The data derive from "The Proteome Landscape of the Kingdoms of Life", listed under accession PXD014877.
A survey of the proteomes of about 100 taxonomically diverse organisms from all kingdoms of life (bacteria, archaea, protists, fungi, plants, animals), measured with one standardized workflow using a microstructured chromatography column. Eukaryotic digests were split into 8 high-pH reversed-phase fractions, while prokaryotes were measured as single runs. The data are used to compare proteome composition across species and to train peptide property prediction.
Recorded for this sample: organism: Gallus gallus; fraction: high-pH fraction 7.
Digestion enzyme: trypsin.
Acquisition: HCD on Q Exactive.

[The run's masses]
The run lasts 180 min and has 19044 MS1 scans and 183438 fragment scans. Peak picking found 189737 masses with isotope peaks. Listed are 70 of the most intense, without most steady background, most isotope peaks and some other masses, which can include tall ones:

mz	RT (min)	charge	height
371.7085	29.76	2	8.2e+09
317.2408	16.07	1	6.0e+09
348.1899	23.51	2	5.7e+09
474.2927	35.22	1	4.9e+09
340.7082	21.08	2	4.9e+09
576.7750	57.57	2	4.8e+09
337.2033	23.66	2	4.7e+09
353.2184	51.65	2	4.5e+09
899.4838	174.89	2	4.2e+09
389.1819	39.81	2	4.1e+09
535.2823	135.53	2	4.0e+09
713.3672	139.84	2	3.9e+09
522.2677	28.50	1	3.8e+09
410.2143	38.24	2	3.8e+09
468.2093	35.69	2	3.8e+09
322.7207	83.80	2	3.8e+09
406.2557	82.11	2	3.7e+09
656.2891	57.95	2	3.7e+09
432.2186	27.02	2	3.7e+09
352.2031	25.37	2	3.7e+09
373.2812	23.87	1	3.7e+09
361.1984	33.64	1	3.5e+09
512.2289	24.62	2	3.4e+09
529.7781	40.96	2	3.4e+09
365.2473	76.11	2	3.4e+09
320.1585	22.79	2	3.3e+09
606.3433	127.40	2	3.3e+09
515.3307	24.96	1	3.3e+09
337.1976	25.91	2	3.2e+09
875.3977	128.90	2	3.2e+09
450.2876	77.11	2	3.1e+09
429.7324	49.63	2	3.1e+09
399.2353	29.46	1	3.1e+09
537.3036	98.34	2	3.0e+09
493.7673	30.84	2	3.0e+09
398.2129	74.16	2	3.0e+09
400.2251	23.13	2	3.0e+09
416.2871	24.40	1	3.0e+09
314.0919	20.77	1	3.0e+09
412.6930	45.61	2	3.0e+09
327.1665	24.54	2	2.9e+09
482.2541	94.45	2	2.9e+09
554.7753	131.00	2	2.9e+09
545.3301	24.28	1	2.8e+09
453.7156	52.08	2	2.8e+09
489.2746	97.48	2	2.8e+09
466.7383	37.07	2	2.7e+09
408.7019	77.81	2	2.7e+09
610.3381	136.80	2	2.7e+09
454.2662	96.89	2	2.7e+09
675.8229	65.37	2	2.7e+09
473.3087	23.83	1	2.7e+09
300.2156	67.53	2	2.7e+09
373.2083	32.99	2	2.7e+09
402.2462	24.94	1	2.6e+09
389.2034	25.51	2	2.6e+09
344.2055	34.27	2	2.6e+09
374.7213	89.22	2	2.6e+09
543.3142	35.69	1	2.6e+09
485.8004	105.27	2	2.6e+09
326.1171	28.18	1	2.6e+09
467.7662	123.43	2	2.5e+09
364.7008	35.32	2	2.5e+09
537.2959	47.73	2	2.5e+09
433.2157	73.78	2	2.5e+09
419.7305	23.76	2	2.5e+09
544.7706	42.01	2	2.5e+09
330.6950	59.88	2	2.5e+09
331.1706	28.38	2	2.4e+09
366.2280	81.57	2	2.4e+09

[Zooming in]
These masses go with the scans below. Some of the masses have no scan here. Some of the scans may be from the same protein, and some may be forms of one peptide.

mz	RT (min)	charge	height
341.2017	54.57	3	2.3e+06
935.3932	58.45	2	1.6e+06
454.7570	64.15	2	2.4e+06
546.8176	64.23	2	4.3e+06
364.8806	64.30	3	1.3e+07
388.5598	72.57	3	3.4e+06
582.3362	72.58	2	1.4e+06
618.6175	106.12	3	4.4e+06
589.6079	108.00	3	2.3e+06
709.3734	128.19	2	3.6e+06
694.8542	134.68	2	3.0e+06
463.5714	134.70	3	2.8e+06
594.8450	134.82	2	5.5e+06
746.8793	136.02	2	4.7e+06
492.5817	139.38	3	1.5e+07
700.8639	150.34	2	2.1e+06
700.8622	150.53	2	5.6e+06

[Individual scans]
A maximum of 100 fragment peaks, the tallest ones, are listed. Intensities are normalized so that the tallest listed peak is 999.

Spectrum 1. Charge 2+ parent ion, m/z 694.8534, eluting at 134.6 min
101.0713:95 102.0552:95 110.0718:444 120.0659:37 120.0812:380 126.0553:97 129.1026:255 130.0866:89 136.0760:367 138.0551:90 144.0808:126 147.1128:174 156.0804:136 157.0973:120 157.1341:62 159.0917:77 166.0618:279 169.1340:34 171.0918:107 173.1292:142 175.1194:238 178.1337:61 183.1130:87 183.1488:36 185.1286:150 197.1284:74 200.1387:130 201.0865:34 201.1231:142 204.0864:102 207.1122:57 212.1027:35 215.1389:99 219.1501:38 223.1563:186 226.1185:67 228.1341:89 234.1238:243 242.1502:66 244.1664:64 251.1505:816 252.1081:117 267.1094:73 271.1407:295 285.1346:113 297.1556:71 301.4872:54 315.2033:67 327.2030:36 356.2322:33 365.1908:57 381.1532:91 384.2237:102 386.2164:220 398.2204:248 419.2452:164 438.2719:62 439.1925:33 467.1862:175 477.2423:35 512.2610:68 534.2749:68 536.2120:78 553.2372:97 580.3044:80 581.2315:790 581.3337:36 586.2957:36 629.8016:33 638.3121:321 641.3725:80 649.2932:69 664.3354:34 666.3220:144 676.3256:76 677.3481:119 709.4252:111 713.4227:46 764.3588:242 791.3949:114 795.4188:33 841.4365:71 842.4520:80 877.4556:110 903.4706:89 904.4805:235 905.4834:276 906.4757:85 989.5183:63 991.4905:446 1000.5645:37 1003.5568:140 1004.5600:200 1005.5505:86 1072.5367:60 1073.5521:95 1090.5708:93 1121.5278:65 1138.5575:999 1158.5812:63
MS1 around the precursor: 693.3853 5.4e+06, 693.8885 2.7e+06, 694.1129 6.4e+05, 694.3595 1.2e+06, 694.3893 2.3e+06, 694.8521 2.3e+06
Possible peptides:
#1 LHFNITEDMLR (high, 99%)
Protein: RNA-binding protein 39 (RBM39, Q14498, Homo sapiens) (or a close relative)
Peak labels: 1138.56 y_9 | 251.15 b_2 | 991.49 y_8 | 110.07 H immonium | 120.08 F immonium | 638.31 y_10 2+ | 398.22 b_3 | 764.36 y_6 | 175.12 y_1 | 223.16 a_2 | 419.25 y_3 | 877.46 y_7 | 102.06 E immonium | 512.26 b_4 | 534.27 y_4 | 1121.53 y_9-NH3 | 629.80 y_10-NH3 2+

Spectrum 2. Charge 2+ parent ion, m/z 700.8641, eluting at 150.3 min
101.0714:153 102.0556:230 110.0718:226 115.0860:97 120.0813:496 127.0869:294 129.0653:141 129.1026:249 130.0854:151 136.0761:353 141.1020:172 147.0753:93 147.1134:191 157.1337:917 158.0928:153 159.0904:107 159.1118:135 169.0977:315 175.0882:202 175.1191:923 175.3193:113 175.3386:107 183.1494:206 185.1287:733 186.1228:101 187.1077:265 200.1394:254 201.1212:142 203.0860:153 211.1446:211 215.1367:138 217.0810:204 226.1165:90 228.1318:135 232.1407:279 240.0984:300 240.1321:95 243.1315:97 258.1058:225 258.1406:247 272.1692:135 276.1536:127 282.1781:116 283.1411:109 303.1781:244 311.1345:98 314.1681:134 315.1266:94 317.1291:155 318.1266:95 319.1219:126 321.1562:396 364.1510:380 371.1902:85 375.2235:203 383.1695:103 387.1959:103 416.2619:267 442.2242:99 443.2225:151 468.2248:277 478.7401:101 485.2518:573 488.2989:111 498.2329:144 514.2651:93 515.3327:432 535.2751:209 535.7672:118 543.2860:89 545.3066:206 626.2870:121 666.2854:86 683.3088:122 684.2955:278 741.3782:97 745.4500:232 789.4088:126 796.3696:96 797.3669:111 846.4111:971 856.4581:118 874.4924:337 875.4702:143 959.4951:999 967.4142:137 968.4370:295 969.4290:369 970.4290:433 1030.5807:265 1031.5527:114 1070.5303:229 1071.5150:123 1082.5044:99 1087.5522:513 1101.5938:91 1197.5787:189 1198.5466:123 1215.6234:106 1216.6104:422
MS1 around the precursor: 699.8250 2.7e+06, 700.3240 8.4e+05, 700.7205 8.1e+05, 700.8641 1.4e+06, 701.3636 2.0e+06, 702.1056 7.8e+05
Possible peptides:
#1 ALEQLN[-17.0265]GFELAGR (medium, 70%)
#2 another sequence or form (very low, 30%)
Protein: RNA-binding protein 39 (RBM39, Q14498, Homo sapiens) (or a close relative), if the peptide is right
Peak labels: 959.50 y_9 | 846.41 y_8 | 175.12 y_1 | 157.13 a_2 | 185.13 b_2 | 1087.55 y_10 | 120.08 F immonium | 968.44 b_9-NH3 | 232.14 y_2 | 416.26 y_4 | 303.18 y_3 | 102.06 E immonium | 1070.53 y_10-NH3 | 535.28 y_10-H2O 2+ | 545.31 y_5 | 158.09 y_1-NH3 | 101.07 Q immonium | 314.17 b_3 | 535.77 y_10-NH3 2+ | 371.19 LEQ internal

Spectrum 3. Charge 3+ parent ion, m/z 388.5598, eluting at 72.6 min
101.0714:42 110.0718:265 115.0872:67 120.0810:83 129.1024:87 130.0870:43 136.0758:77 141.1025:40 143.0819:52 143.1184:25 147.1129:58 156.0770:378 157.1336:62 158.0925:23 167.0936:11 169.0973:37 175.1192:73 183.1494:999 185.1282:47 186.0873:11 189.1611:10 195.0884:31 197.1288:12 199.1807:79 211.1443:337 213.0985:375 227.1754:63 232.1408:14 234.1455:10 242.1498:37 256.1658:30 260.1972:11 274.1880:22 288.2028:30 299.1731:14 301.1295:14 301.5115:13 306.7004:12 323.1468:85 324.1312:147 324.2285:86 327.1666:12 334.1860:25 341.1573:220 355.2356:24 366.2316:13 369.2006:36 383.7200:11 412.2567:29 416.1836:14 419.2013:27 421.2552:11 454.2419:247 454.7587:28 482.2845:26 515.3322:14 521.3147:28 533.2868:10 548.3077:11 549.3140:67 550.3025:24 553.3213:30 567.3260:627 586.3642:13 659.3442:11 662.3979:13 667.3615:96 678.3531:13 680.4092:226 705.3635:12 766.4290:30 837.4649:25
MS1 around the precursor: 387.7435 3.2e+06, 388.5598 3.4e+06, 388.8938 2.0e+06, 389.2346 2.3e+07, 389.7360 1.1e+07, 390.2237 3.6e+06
Possible peptides:
#1 AAIAAVNALHGR (fairly high, 90%)
Protein: RNA-binding protein 39 (RBM39, Q14498, Homo sapiens)
Peak labels: 110.07 H immonium | 667.36 y_6 | 175.12 y_1 | 115.09 a_2 | 143.08 b_2 | 369.20 y_3 | 553.32 y_5 | 256.17 b_3 | 766.43 y_7 | 454.76 y_9 2+ | 482.28 y_4 | 334.19 y_6 2+ | 837.46 y_8 | 158.09 y_1-NH3 | 232.14 y_2 | 383.72 y_7 2+

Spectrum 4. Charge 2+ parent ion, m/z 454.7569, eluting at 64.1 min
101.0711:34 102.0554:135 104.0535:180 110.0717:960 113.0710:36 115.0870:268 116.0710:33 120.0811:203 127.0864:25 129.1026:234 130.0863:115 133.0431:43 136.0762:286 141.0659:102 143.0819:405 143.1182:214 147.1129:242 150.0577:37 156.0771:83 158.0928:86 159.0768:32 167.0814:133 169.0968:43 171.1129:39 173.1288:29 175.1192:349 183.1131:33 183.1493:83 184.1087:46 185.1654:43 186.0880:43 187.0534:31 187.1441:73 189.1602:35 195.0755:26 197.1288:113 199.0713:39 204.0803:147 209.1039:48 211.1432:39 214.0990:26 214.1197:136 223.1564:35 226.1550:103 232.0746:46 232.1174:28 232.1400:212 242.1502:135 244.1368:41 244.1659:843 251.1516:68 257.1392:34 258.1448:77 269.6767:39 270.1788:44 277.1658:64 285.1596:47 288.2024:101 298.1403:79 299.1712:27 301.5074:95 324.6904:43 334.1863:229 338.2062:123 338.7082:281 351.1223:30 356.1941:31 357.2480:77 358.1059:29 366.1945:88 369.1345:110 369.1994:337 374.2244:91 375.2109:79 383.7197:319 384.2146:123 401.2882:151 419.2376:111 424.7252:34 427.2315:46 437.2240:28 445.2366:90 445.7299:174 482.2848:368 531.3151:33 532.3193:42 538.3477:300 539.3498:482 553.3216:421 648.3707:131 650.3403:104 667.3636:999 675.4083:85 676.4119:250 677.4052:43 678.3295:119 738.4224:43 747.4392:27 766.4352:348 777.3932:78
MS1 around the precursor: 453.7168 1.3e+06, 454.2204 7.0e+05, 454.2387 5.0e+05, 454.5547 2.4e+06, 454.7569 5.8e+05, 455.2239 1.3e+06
Compared with scan 3, the neutral mass is about 255.16 Da lighter. The peaks in common include that scan's y_2, y_3, y_4, y_5, y_6, y_6 2+, y_7 and y_7 2+.
Possible peptides:
#1 AAVNALHGR (high, 99%)
Protein: RNA-binding protein 39 (RBM39, Q14498, Homo sapiens)
Peak labels: 667.36 y_6 | 110.07 H immonium | 553.32 y_5 | 143.08 b_2 | 482.28 y_4 | 175.12 y_1 | 766.44 y_7 | 369.20 y_3 | 383.72 y_7 2+ | 115.09 a_2 | 334.19 y_6 2+ | 143.12 AV-CO internal | 232.14 y_2 | 214.12 VN internal | 242.15 b_3 | 419.24 y_8 2+ | 650.34 y_6-NH3 | 158.09 y_1-NH3 | 375.21 y_7-NH3 2+ | 251.15 LH internal | 277.17 y_5 2+ | 427.23 b_5 | 186.09 NA internal | 171.11 AV internal | 223.16 LH-CO internal | 356.19 b_4 | 299.17 NAL internal

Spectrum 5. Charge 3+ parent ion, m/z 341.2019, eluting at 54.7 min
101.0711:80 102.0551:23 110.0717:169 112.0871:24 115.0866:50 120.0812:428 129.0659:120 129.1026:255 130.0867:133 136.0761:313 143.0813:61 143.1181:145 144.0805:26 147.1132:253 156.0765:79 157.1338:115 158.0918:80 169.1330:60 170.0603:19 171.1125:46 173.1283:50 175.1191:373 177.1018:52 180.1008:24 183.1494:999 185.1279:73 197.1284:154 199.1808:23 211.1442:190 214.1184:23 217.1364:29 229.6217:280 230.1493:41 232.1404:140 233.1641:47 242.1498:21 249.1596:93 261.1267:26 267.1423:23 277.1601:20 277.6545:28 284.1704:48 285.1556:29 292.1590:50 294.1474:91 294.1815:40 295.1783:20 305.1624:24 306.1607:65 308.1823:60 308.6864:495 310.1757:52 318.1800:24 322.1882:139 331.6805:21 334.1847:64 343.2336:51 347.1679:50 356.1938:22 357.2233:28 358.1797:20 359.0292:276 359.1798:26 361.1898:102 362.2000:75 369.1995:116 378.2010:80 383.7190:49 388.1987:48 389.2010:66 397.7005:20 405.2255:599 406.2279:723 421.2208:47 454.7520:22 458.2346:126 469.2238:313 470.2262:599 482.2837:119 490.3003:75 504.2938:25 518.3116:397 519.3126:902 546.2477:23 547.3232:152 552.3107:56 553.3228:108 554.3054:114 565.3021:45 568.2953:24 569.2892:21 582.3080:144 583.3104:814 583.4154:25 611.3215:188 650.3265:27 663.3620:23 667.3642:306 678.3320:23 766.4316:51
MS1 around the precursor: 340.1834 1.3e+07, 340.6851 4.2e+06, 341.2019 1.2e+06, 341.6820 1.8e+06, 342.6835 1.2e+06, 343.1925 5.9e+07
Compared with scan 4, the neutral mass is about 113.08 Da heavier. Shared peaks include scan 4's y_3, y_4, y_5, y_5 2+, y_6, y_6 2+, y_7 and y_7 2+.
Possible peptides:
#1 IAAVNALHGR (fairly high, 90%)
Protein: RNA-binding protein 39 (RBM39, Q14498, Homo sapiens)
Peak labels: 175.12 y_1 | 667.36 y_6 | 110.07 H immonium | 232.14 y_2 | 482.28 y_4 | 369.20 y_3 | 157.13 a_2 | 553.32 y_5 | 158.09 y_1-NH3 | 185.13 b_2 | 334.18 y_6 2+ | 766.43 y_7 | 383.72 y_7 2+ | 112.09 R-NH3 immonium | 454.75 y_9 2+ | 277.16 y_5 2+

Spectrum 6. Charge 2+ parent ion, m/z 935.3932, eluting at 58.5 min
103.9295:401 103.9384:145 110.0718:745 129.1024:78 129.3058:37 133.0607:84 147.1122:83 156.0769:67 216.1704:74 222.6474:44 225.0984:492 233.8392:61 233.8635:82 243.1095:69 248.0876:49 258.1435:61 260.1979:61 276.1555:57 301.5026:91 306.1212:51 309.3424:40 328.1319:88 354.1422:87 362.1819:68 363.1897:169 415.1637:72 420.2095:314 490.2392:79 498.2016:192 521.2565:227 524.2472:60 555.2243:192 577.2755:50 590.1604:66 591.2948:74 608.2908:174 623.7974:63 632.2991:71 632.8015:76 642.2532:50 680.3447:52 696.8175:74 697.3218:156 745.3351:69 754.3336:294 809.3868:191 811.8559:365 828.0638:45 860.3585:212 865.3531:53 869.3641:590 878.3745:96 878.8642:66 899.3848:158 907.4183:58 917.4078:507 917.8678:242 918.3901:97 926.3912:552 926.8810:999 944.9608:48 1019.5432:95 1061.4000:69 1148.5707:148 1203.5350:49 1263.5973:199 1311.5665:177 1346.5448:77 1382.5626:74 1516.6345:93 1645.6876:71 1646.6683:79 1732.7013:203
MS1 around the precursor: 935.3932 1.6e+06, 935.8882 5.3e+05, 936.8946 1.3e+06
Possible peptides:
#1 HSEGLREPIEDEDDDN (high, 99%)
Protein: MTOR-associated protein MEAK7 (MEAK7, Q5ZJX5)
Peak labels: 926.88 precursor-NH3 2+ | 110.07 H immonium | 869.36 b_15 2+ | 926.39 precursor-H2O 2+ | 225.10 b_2 | 811.86 b_14 2+ | 754.33 b_13 2+ | 860.36 b_15-H2O 2+ | 1732.70 y_15 | 1263.60 b_11 | 809.39 b_7 | 1148.57 b_10 | 1019.54 b_9 | 1516.63 y_13 | 354.14 b_3 | 133.06 y_1 | 1346.54 y_11 | 632.80 b_11 2+ M+1 | 696.82 b_12 2+ | 1645.69 y_14 | 632.30 b_11 2+ | 745.34 b_13-H2O 2+ | 1061.40 y_9 | 590.16 y_5-NH3 | 623.80 b_11-NH3 2+ | 524.25 b_5 | 680.34 b_6 | 248.09 y_2

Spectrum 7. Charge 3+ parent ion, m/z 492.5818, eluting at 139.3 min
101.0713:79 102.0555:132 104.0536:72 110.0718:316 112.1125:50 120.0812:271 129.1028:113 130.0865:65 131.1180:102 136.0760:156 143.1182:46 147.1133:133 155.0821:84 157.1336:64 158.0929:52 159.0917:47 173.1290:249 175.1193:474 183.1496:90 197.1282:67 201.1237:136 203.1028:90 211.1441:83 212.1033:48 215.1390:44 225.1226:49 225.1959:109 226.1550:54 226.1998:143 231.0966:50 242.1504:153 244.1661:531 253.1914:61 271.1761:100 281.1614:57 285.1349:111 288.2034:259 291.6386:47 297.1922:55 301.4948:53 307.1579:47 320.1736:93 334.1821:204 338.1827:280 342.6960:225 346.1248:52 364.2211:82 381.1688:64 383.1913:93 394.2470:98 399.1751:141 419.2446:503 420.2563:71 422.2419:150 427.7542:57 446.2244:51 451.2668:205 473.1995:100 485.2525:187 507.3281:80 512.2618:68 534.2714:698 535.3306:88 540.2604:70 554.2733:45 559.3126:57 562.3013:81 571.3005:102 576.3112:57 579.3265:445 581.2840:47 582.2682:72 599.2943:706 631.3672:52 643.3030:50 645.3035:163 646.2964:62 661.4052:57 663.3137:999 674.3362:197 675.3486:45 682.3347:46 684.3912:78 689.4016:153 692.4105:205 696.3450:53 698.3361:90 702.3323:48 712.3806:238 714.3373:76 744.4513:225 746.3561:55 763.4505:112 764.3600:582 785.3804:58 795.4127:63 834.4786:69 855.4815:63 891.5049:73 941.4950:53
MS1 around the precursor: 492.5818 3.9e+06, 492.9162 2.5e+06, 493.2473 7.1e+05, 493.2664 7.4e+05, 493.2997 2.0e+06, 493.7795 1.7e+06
Against scan 1, this peptide measures about 87.03 Da heavier. The peaks in common include scan 1's y_1, y_3, y_4 and y_6. Shifted by that mass: that scan's b_2 to 338.18 (b_3 here), b_3 to 485.25 (b_4 here), b_4 to 599.29 (b_5 here).
Possible peptides:
#1 SLHFNITEDMLR (high, 99%)
Protein: RNA-binding protein 39 (RBM39, Q14498, Homo sapiens) (or a close relative)
Peak labels: 663.31 y_5 | 599.29 b_5 | 534.27 y_4 | 764.36 y_6 | 419.24 y_3 | 175.12 y_1 | 110.07 H immonium | 338.18 b_3 | 120.08 F immonium | 288.20 y_2 | 173.13 a_2 | 712.38 b_6 | 485.25 b_4 | 645.30 y_5-H2O | 399.18 HFN internal | 201.12 b_2 | 102.06 E immonium | 285.13 HF internal | 571.30 a_5 | 271.18 y_2-NH3 | 320.17 b_3-H2O | 203.10 TE-CO internal | 104.05 M immonium | 582.27 b_5-NH3 | 512.26 LHFN internal | 197.13 IT-H2O internal | 795.41 b_7-H2O | 746.36 y_6-H2O | 346.12 TED internal | 158.09 y_1-NH3 | 231.10 TE internal | 581.28 b_5-H2O | 291.64 b_5-NH3 2+ | 215.14 IT internal

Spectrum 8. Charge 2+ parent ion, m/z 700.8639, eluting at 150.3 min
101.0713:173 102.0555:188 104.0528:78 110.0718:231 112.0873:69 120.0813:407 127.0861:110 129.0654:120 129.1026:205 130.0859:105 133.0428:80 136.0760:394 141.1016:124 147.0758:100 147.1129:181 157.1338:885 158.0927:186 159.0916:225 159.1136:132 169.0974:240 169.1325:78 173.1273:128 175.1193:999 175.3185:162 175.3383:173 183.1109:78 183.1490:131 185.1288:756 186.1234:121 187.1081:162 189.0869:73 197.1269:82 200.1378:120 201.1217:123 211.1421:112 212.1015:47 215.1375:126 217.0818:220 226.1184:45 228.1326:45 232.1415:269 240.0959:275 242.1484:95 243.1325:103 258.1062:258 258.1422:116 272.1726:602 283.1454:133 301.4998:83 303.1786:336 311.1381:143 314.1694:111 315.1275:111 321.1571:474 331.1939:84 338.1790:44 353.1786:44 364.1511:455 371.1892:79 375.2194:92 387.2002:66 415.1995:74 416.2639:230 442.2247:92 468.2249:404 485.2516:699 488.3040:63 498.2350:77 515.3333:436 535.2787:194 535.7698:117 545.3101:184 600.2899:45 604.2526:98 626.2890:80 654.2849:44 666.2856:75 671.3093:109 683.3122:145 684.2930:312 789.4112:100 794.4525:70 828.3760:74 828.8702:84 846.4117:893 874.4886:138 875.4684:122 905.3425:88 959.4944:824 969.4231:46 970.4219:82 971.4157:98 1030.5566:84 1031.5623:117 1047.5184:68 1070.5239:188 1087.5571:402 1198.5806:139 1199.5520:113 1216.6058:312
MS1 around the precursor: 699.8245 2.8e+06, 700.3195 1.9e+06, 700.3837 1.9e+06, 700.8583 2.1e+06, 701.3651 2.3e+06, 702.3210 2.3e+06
Possible peptides:
#1 ALEQLN[-17.0265]GFELAGR (medium, 70%)
#2 another sequence or form (very low, 30%)
Protein: RNA-binding protein 39 (RBM39, Q14498, Homo sapiens) (or a close relative), if the peptide is right
Peak labels: 175.12 y_1 | 846.41 y_8 | 157.13 a_2 | 959.49 y_9 | 185.13 b_2 | 120.08 F immonium | 1087.56 y_10 | 303.18 y_3 | 1216.61 y_11 | 232.14 y_2 | 416.26 y_4 | 535.28 y_10-H2O 2+ | 102.06 E immonium | 1070.52 y_10-NH3 | 158.09 y_1-NH3 | 545.31 y_5 | 101.07 Q immonium | 1198.58 y_11-H2O | 535.77 y_10-NH3 2+ | 314.17 b_3 | 242.15 LAG internal | 442.22 b_4 | 415.20 y_8-NH3 2+ | 112.09 R-NH3 immonium | 600.29 y_11-NH3 2+ | 338.18 y_6-NH3 2+

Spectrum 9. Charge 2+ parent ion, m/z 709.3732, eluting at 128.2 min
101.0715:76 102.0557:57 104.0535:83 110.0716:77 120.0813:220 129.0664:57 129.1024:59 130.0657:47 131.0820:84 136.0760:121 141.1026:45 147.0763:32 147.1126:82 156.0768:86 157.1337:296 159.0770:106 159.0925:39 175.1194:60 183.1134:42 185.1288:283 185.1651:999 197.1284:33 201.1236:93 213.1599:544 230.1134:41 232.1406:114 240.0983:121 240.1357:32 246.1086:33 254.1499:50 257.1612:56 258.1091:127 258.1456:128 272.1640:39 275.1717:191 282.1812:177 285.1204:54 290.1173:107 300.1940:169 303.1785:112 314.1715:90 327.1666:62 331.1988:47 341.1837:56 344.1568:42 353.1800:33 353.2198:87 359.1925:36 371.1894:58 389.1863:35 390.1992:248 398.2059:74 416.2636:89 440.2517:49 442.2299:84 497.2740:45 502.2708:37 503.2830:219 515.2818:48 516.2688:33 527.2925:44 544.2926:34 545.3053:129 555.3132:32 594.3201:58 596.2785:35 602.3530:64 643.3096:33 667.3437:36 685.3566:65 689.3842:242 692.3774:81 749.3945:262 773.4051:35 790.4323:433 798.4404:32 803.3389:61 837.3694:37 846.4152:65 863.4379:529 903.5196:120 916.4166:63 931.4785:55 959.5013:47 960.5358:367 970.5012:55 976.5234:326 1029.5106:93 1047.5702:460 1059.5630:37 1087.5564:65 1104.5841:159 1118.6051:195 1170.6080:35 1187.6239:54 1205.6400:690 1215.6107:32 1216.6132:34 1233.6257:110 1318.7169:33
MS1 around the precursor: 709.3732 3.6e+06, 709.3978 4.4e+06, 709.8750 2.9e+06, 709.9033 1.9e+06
Possible peptides:
#1 ALEQLNGFELAGR (high, 99%)
Protein: RNA-binding protein 39 (RBM39, Q14498, Homo sapiens) (or a close relative)
Peak labels: 863.44 y_8 | 976.52 y_9 | 157.13 a_2 | 185.13 b_2 | 749.39 y_7 | 120.08 F immonium | 1104.58 y_10 | 545.31 y_5 | 232.14 y_2 | 303.18 y_3 | 1233.63 y_11 | 314.17 b_3 | 416.26 y_4 | 442.23 b_4 | 692.38 y_6 | 101.07 Q immonium | 846.42 y_8-NH3 | 1087.56 y_10-NH3 | 175.12 y_1 | 102.06 E immonium | 959.50 y_9-NH3 | 527.29 y_5-H2O | 1216.61 y_11-H2O M+1 | 1215.61 y_11-H2O | 555.31 b_5

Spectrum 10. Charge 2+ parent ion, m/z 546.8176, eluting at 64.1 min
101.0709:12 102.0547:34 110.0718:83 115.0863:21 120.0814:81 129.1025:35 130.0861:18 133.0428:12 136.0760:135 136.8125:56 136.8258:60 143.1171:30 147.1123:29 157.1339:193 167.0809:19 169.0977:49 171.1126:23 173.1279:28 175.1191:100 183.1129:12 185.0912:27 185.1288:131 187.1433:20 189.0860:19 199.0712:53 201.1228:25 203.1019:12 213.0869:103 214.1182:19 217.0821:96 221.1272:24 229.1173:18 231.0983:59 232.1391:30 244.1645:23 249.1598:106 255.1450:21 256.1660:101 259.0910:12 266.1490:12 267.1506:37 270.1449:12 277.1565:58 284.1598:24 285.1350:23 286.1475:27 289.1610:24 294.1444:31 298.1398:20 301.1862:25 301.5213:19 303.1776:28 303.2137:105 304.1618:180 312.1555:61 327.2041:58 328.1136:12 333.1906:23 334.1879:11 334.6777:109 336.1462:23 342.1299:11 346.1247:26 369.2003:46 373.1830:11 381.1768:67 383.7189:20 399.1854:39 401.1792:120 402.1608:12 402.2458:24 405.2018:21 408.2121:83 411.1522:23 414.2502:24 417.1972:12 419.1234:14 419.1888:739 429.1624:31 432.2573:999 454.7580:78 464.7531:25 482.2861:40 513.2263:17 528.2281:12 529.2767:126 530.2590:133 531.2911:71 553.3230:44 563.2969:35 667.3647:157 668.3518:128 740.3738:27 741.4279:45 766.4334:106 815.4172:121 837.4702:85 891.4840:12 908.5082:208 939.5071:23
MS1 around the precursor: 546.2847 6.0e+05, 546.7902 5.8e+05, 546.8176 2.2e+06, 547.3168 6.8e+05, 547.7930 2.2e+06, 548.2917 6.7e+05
Relative to scan 5, the neutral mass is about 71.04 Da heavier. The peaks in common include scan 5's y_3, y_4, y_5, y_6, y_6 2+, y_7, y_7 2+ and y_9 2+. Shifted by that mass: scan 5's b_2 to 256.17 (b_3 here).
Possible peptides:
#1 AIAAVNALHGR (high, 99%)
Protein: RNA-binding protein 39 (RBM39, Q14498, Homo sapiens)
Peak labels: 908.51 y_9 | 157.13 a_2 | 667.36 y_6 | 185.13 b_2 | 766.43 y_7 | 256.17 b_3 | 175.12 y_1 | 837.47 y_8 | 110.07 H immonium | 454.76 y_9 2+ | 327.20 b_4 | 369.20 y_3 | 553.32 y_5 | 482.29 y_4 | 232.14 y_2 | 383.72 y_7 2+ | 891.48 y_9-NH3 | 334.19 y_6 2+

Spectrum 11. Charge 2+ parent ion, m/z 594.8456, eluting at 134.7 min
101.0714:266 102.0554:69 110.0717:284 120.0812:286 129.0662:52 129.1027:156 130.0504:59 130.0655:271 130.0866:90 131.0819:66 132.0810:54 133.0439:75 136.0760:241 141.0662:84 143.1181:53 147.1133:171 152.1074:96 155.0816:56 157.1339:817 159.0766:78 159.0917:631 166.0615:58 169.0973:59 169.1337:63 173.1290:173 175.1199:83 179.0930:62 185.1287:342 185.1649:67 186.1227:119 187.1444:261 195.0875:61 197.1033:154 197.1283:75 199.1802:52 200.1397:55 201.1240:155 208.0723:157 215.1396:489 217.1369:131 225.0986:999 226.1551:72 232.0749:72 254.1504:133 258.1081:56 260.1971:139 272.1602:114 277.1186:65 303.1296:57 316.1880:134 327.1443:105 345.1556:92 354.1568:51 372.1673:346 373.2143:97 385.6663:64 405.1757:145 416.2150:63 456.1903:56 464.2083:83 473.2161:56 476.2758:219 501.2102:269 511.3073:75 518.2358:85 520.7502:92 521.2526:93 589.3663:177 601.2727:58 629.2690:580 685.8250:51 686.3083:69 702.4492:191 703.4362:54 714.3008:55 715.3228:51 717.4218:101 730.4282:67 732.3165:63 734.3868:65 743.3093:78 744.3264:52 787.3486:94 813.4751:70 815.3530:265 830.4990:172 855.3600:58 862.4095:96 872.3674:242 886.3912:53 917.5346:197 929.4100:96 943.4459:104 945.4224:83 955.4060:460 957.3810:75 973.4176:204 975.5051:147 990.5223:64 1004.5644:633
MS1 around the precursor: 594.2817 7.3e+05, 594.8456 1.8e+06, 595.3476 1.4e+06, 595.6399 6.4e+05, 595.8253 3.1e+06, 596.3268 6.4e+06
Possible peptides:
#1 ALSSQLLSELK (high, 99%)
Protein: MTOR-associated protein MEAK7 (MEAK7, Q5ZJX5)
Peak labels: 157.13 a_2 | 1004.56 y_9 | 185.13 b_2 | 101.07 Q immonium | 476.28 y_4 | 917.53 y_8 | 702.45 y_6 | 830.50 y_7 | 147.11 y_1 | 129.10 y_1-H2O | 260.20 y_2 | 254.15 b_3-H2O | 272.16 b_3 | 130.09 y_1-NH3 | 813.48 y_7-NH3 | 102.06 E immonium | 416.22 LSSQ internal | 303.13 SSQ internal

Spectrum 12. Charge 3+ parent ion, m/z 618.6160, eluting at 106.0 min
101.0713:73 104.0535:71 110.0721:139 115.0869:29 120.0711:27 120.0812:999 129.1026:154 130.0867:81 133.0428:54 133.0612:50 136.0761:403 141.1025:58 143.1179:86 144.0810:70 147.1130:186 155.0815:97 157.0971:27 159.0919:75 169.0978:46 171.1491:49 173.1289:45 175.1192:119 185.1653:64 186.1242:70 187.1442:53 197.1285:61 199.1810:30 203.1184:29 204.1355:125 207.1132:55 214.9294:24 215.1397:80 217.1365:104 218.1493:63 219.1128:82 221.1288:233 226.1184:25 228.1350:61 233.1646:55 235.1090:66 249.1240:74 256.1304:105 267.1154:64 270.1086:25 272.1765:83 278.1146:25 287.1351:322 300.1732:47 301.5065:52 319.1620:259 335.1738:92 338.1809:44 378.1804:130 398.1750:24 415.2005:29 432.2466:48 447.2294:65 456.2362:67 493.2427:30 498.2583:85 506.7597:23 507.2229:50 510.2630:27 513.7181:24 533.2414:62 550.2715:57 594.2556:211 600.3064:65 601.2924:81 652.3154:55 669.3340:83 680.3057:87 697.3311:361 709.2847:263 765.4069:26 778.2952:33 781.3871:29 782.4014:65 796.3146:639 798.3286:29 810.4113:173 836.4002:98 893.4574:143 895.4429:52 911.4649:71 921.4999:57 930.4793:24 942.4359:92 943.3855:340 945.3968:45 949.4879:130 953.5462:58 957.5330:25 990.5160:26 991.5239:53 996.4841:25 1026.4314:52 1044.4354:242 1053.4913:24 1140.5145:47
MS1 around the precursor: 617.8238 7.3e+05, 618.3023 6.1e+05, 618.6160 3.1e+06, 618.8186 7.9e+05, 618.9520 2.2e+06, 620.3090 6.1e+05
Possible peptides:
#1 SK[+57.0215]GYGFITFSDSEC[+57.0215]AK (medium, 65%)
#2 [+57.0215]-SKGYGFITFSDSEC[+57.0215]AK (very low, 10%)
#3 another sequence or form (very low, 25%)
Positional isomers that this scan does not fully resolve.
Protein: RNA-binding protein 39 (RBM39, Q14498, Homo sapiens), if the peptide is right
Peak labels (top candidate): 120.08 F immonium | 796.31 y_7 | 136.08 Y immonium | 697.33 b_6 | 943.39 y_8 | 709.28 y_6 | 1044.44 y_9 | 221.13 TF-CO internal | 594.26 y_5 | 147.11 y_1 | 810.41 b_7 | 129.10 y_1-H2O | 893.46 b_8-H2O | 378.18 y_3 | 256.13 b_2-NH3 | 680.31 b_6-NH3 | 669.33 a_6 | 130.09 y_1-NH3 | 215.14 IT internal | 249.12 TF internal | 911.46 b_8 | 456.24 b_8 2+ | 235.11 FS internal | 447.23 b_8-H2O 2+ | 218.15 y_2 | 533.24 b_5-NH3 | 197.13 IT-H2O internal | 207.11 FS-CO internal | 133.04 C(cam) immonium | 187.14 IT-CO internal | 1026.43 y_9-H2O | 507.22 y_4 | 778.30 y_7-H2O | 493.24 b_4 | 278.11 GYG internal | 513.72 y_9-H2O 2+

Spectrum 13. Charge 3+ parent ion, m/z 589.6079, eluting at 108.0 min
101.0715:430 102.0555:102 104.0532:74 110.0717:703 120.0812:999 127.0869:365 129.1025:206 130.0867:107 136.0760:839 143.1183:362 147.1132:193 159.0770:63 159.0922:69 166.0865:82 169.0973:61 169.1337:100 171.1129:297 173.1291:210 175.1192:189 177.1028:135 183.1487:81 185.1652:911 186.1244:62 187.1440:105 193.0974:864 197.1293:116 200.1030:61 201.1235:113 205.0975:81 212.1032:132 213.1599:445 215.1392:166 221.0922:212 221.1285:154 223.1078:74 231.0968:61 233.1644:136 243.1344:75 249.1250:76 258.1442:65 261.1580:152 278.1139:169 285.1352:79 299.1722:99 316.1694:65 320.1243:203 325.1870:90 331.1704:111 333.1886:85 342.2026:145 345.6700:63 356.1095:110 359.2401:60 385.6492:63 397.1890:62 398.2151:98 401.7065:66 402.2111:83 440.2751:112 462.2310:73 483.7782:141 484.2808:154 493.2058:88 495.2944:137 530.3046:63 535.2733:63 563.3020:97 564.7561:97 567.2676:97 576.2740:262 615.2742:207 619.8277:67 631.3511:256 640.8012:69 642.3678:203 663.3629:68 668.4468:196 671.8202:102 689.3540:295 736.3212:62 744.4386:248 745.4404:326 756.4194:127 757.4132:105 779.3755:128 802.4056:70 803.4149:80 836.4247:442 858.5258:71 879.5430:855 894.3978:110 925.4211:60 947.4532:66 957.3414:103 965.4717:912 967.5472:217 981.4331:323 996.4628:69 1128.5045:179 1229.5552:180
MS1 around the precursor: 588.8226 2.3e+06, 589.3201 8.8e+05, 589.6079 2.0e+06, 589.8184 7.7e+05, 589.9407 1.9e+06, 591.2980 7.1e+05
Possible peptides:
#1 GYGFITFSDSEC[+57.0215]AK[+57.0215]K (medium, 70%)
#2 another sequence or form (very low, 30%)
Protein: RNA-binding protein 39 (RBM39, Q14498, Homo sapiens), if the peptide is right
Peak labels: 120.08 F immonium | 193.10 a_2 | 136.08 Y immonium | 981.43 y_8 | 221.09 b_2 | 615.27 y_10 2+ | 129.10 y_1-H2O | 147.11 y_1 | 1229.56 y_10 | 1128.50 y_9 | 278.11 b_3 | 779.38 y_6 | 894.40 y_7 | 130.09 y_1-NH3 | 671.82 y_11 2+ | 102.06 E immonium | 564.76 y_9 2+ | 563.30 y_4

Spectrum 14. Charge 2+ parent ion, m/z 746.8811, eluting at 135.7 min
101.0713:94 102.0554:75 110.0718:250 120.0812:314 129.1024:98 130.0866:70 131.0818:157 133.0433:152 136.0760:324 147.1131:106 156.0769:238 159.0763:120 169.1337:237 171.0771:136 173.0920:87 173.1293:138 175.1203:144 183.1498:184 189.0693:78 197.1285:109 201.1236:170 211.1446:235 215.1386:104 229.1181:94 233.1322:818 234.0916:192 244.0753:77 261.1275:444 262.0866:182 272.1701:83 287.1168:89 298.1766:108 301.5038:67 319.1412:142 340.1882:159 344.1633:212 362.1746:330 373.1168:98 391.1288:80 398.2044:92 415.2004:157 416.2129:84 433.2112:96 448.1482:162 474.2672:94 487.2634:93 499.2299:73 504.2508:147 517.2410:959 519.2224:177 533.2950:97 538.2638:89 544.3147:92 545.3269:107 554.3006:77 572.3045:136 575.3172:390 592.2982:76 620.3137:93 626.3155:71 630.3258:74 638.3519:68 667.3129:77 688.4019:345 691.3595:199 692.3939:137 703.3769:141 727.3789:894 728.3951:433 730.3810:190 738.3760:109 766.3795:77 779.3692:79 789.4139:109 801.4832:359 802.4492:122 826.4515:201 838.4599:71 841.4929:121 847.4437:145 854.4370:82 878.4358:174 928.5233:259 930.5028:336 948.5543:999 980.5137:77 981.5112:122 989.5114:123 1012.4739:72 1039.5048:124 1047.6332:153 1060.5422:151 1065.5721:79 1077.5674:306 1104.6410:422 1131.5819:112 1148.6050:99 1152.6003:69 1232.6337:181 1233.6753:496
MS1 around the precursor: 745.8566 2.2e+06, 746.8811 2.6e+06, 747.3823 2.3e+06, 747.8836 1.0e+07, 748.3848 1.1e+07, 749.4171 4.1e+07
Possible peptides:
#1 M[+15.9949]ITAAYVPLPTYH (high, 99%)
Protein: RNA-binding protein 39 (RBM39, Q14498, Homo sapiens)
Peak labels: 517.24 y_4 | 727.38 y_6 | 233.13 a_2 | 261.13 b_2 | 362.17 b_3 | 136.08 Y immonium | 110.07 H immonium | 156.08 y_1 | 344.16 b_3-H2O | 826.45 y_7 | 1232.63 y_11 | 415.20 b_4-H2O | 1060.54 y_9 | 504.25 b_5 | 319.14 y_2 | 572.30 PLPTY internal | 989.51 y_8 | 1131.58 y_10 | 197.13 b_2-CH4SO | 298.18 b_3-CH4SO | 433.21 b_4 | 667.31 b_6 | 766.38 b_7 | 630.33 y_5 | 499.23 y_4-H2O

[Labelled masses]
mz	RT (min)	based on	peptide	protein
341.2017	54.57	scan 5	IAAVNALHGR	RBM39
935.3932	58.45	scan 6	HSEGLREPIEDEDDDN	MEAK7
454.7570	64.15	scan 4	AAVNALHGR	RBM39
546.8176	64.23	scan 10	AIAAVNALHGR	RBM39
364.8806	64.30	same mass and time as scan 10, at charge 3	AIAAVNALHGR	RBM39
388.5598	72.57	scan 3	AAIAAVNALHGR	RBM39
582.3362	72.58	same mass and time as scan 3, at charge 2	AAIAAVNALHGR	RBM39
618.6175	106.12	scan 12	SK[+57.0215]GYGFITFSDSEC[+57.0215]AK (uncertain)	RBM39, if the peptide is right
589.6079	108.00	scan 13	GYGFITFSDSEC[+57.0215]AK[+57.0215]K (uncertain)	RBM39, if the peptide is right
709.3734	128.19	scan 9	ALEQLNGFELAGR	RBM39 (or a close relative)
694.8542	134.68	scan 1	LHFNITEDMLR	RBM39 (or a close relative)
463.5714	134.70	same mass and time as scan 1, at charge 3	LHFNITEDMLR	RBM39 (or a close relative)
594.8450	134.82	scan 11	ALSSQLLSELK	MEAK7
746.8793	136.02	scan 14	M[+15.9949]ITAAYVPLPTYH	RBM39
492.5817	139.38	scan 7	SLHFNITEDMLR	RBM39 (or a close relative)
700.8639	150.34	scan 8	ALEQLN[-17.0265]GFELAGR (uncertain)	RBM39 (or a close relative), if the peptide is right
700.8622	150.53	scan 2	ALEQLN[-17.0265]GFELAGR (uncertain)	RBM39 (or a close relative), if the peptide is right

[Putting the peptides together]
- Scans 1, 3, 4, 5, 7, 9, 10 and 14: 8 peptides of RNA-binding protein 39 (RBM39, Q14498, Homo sapiens). These scans cover residues 256-267, 307-319, 483-494 and 500-512 of its 530 residues. 3 of the peptides could also come from a close relative. Scans 2, 8, 12 and 13 may belong here too.
- Scans 6 and 11: 2 peptides of MTOR-associated protein MEAK7 (MEAK7, Q5ZJX5). These scans cover residues 169-179 and 453-468 of its 468 residues.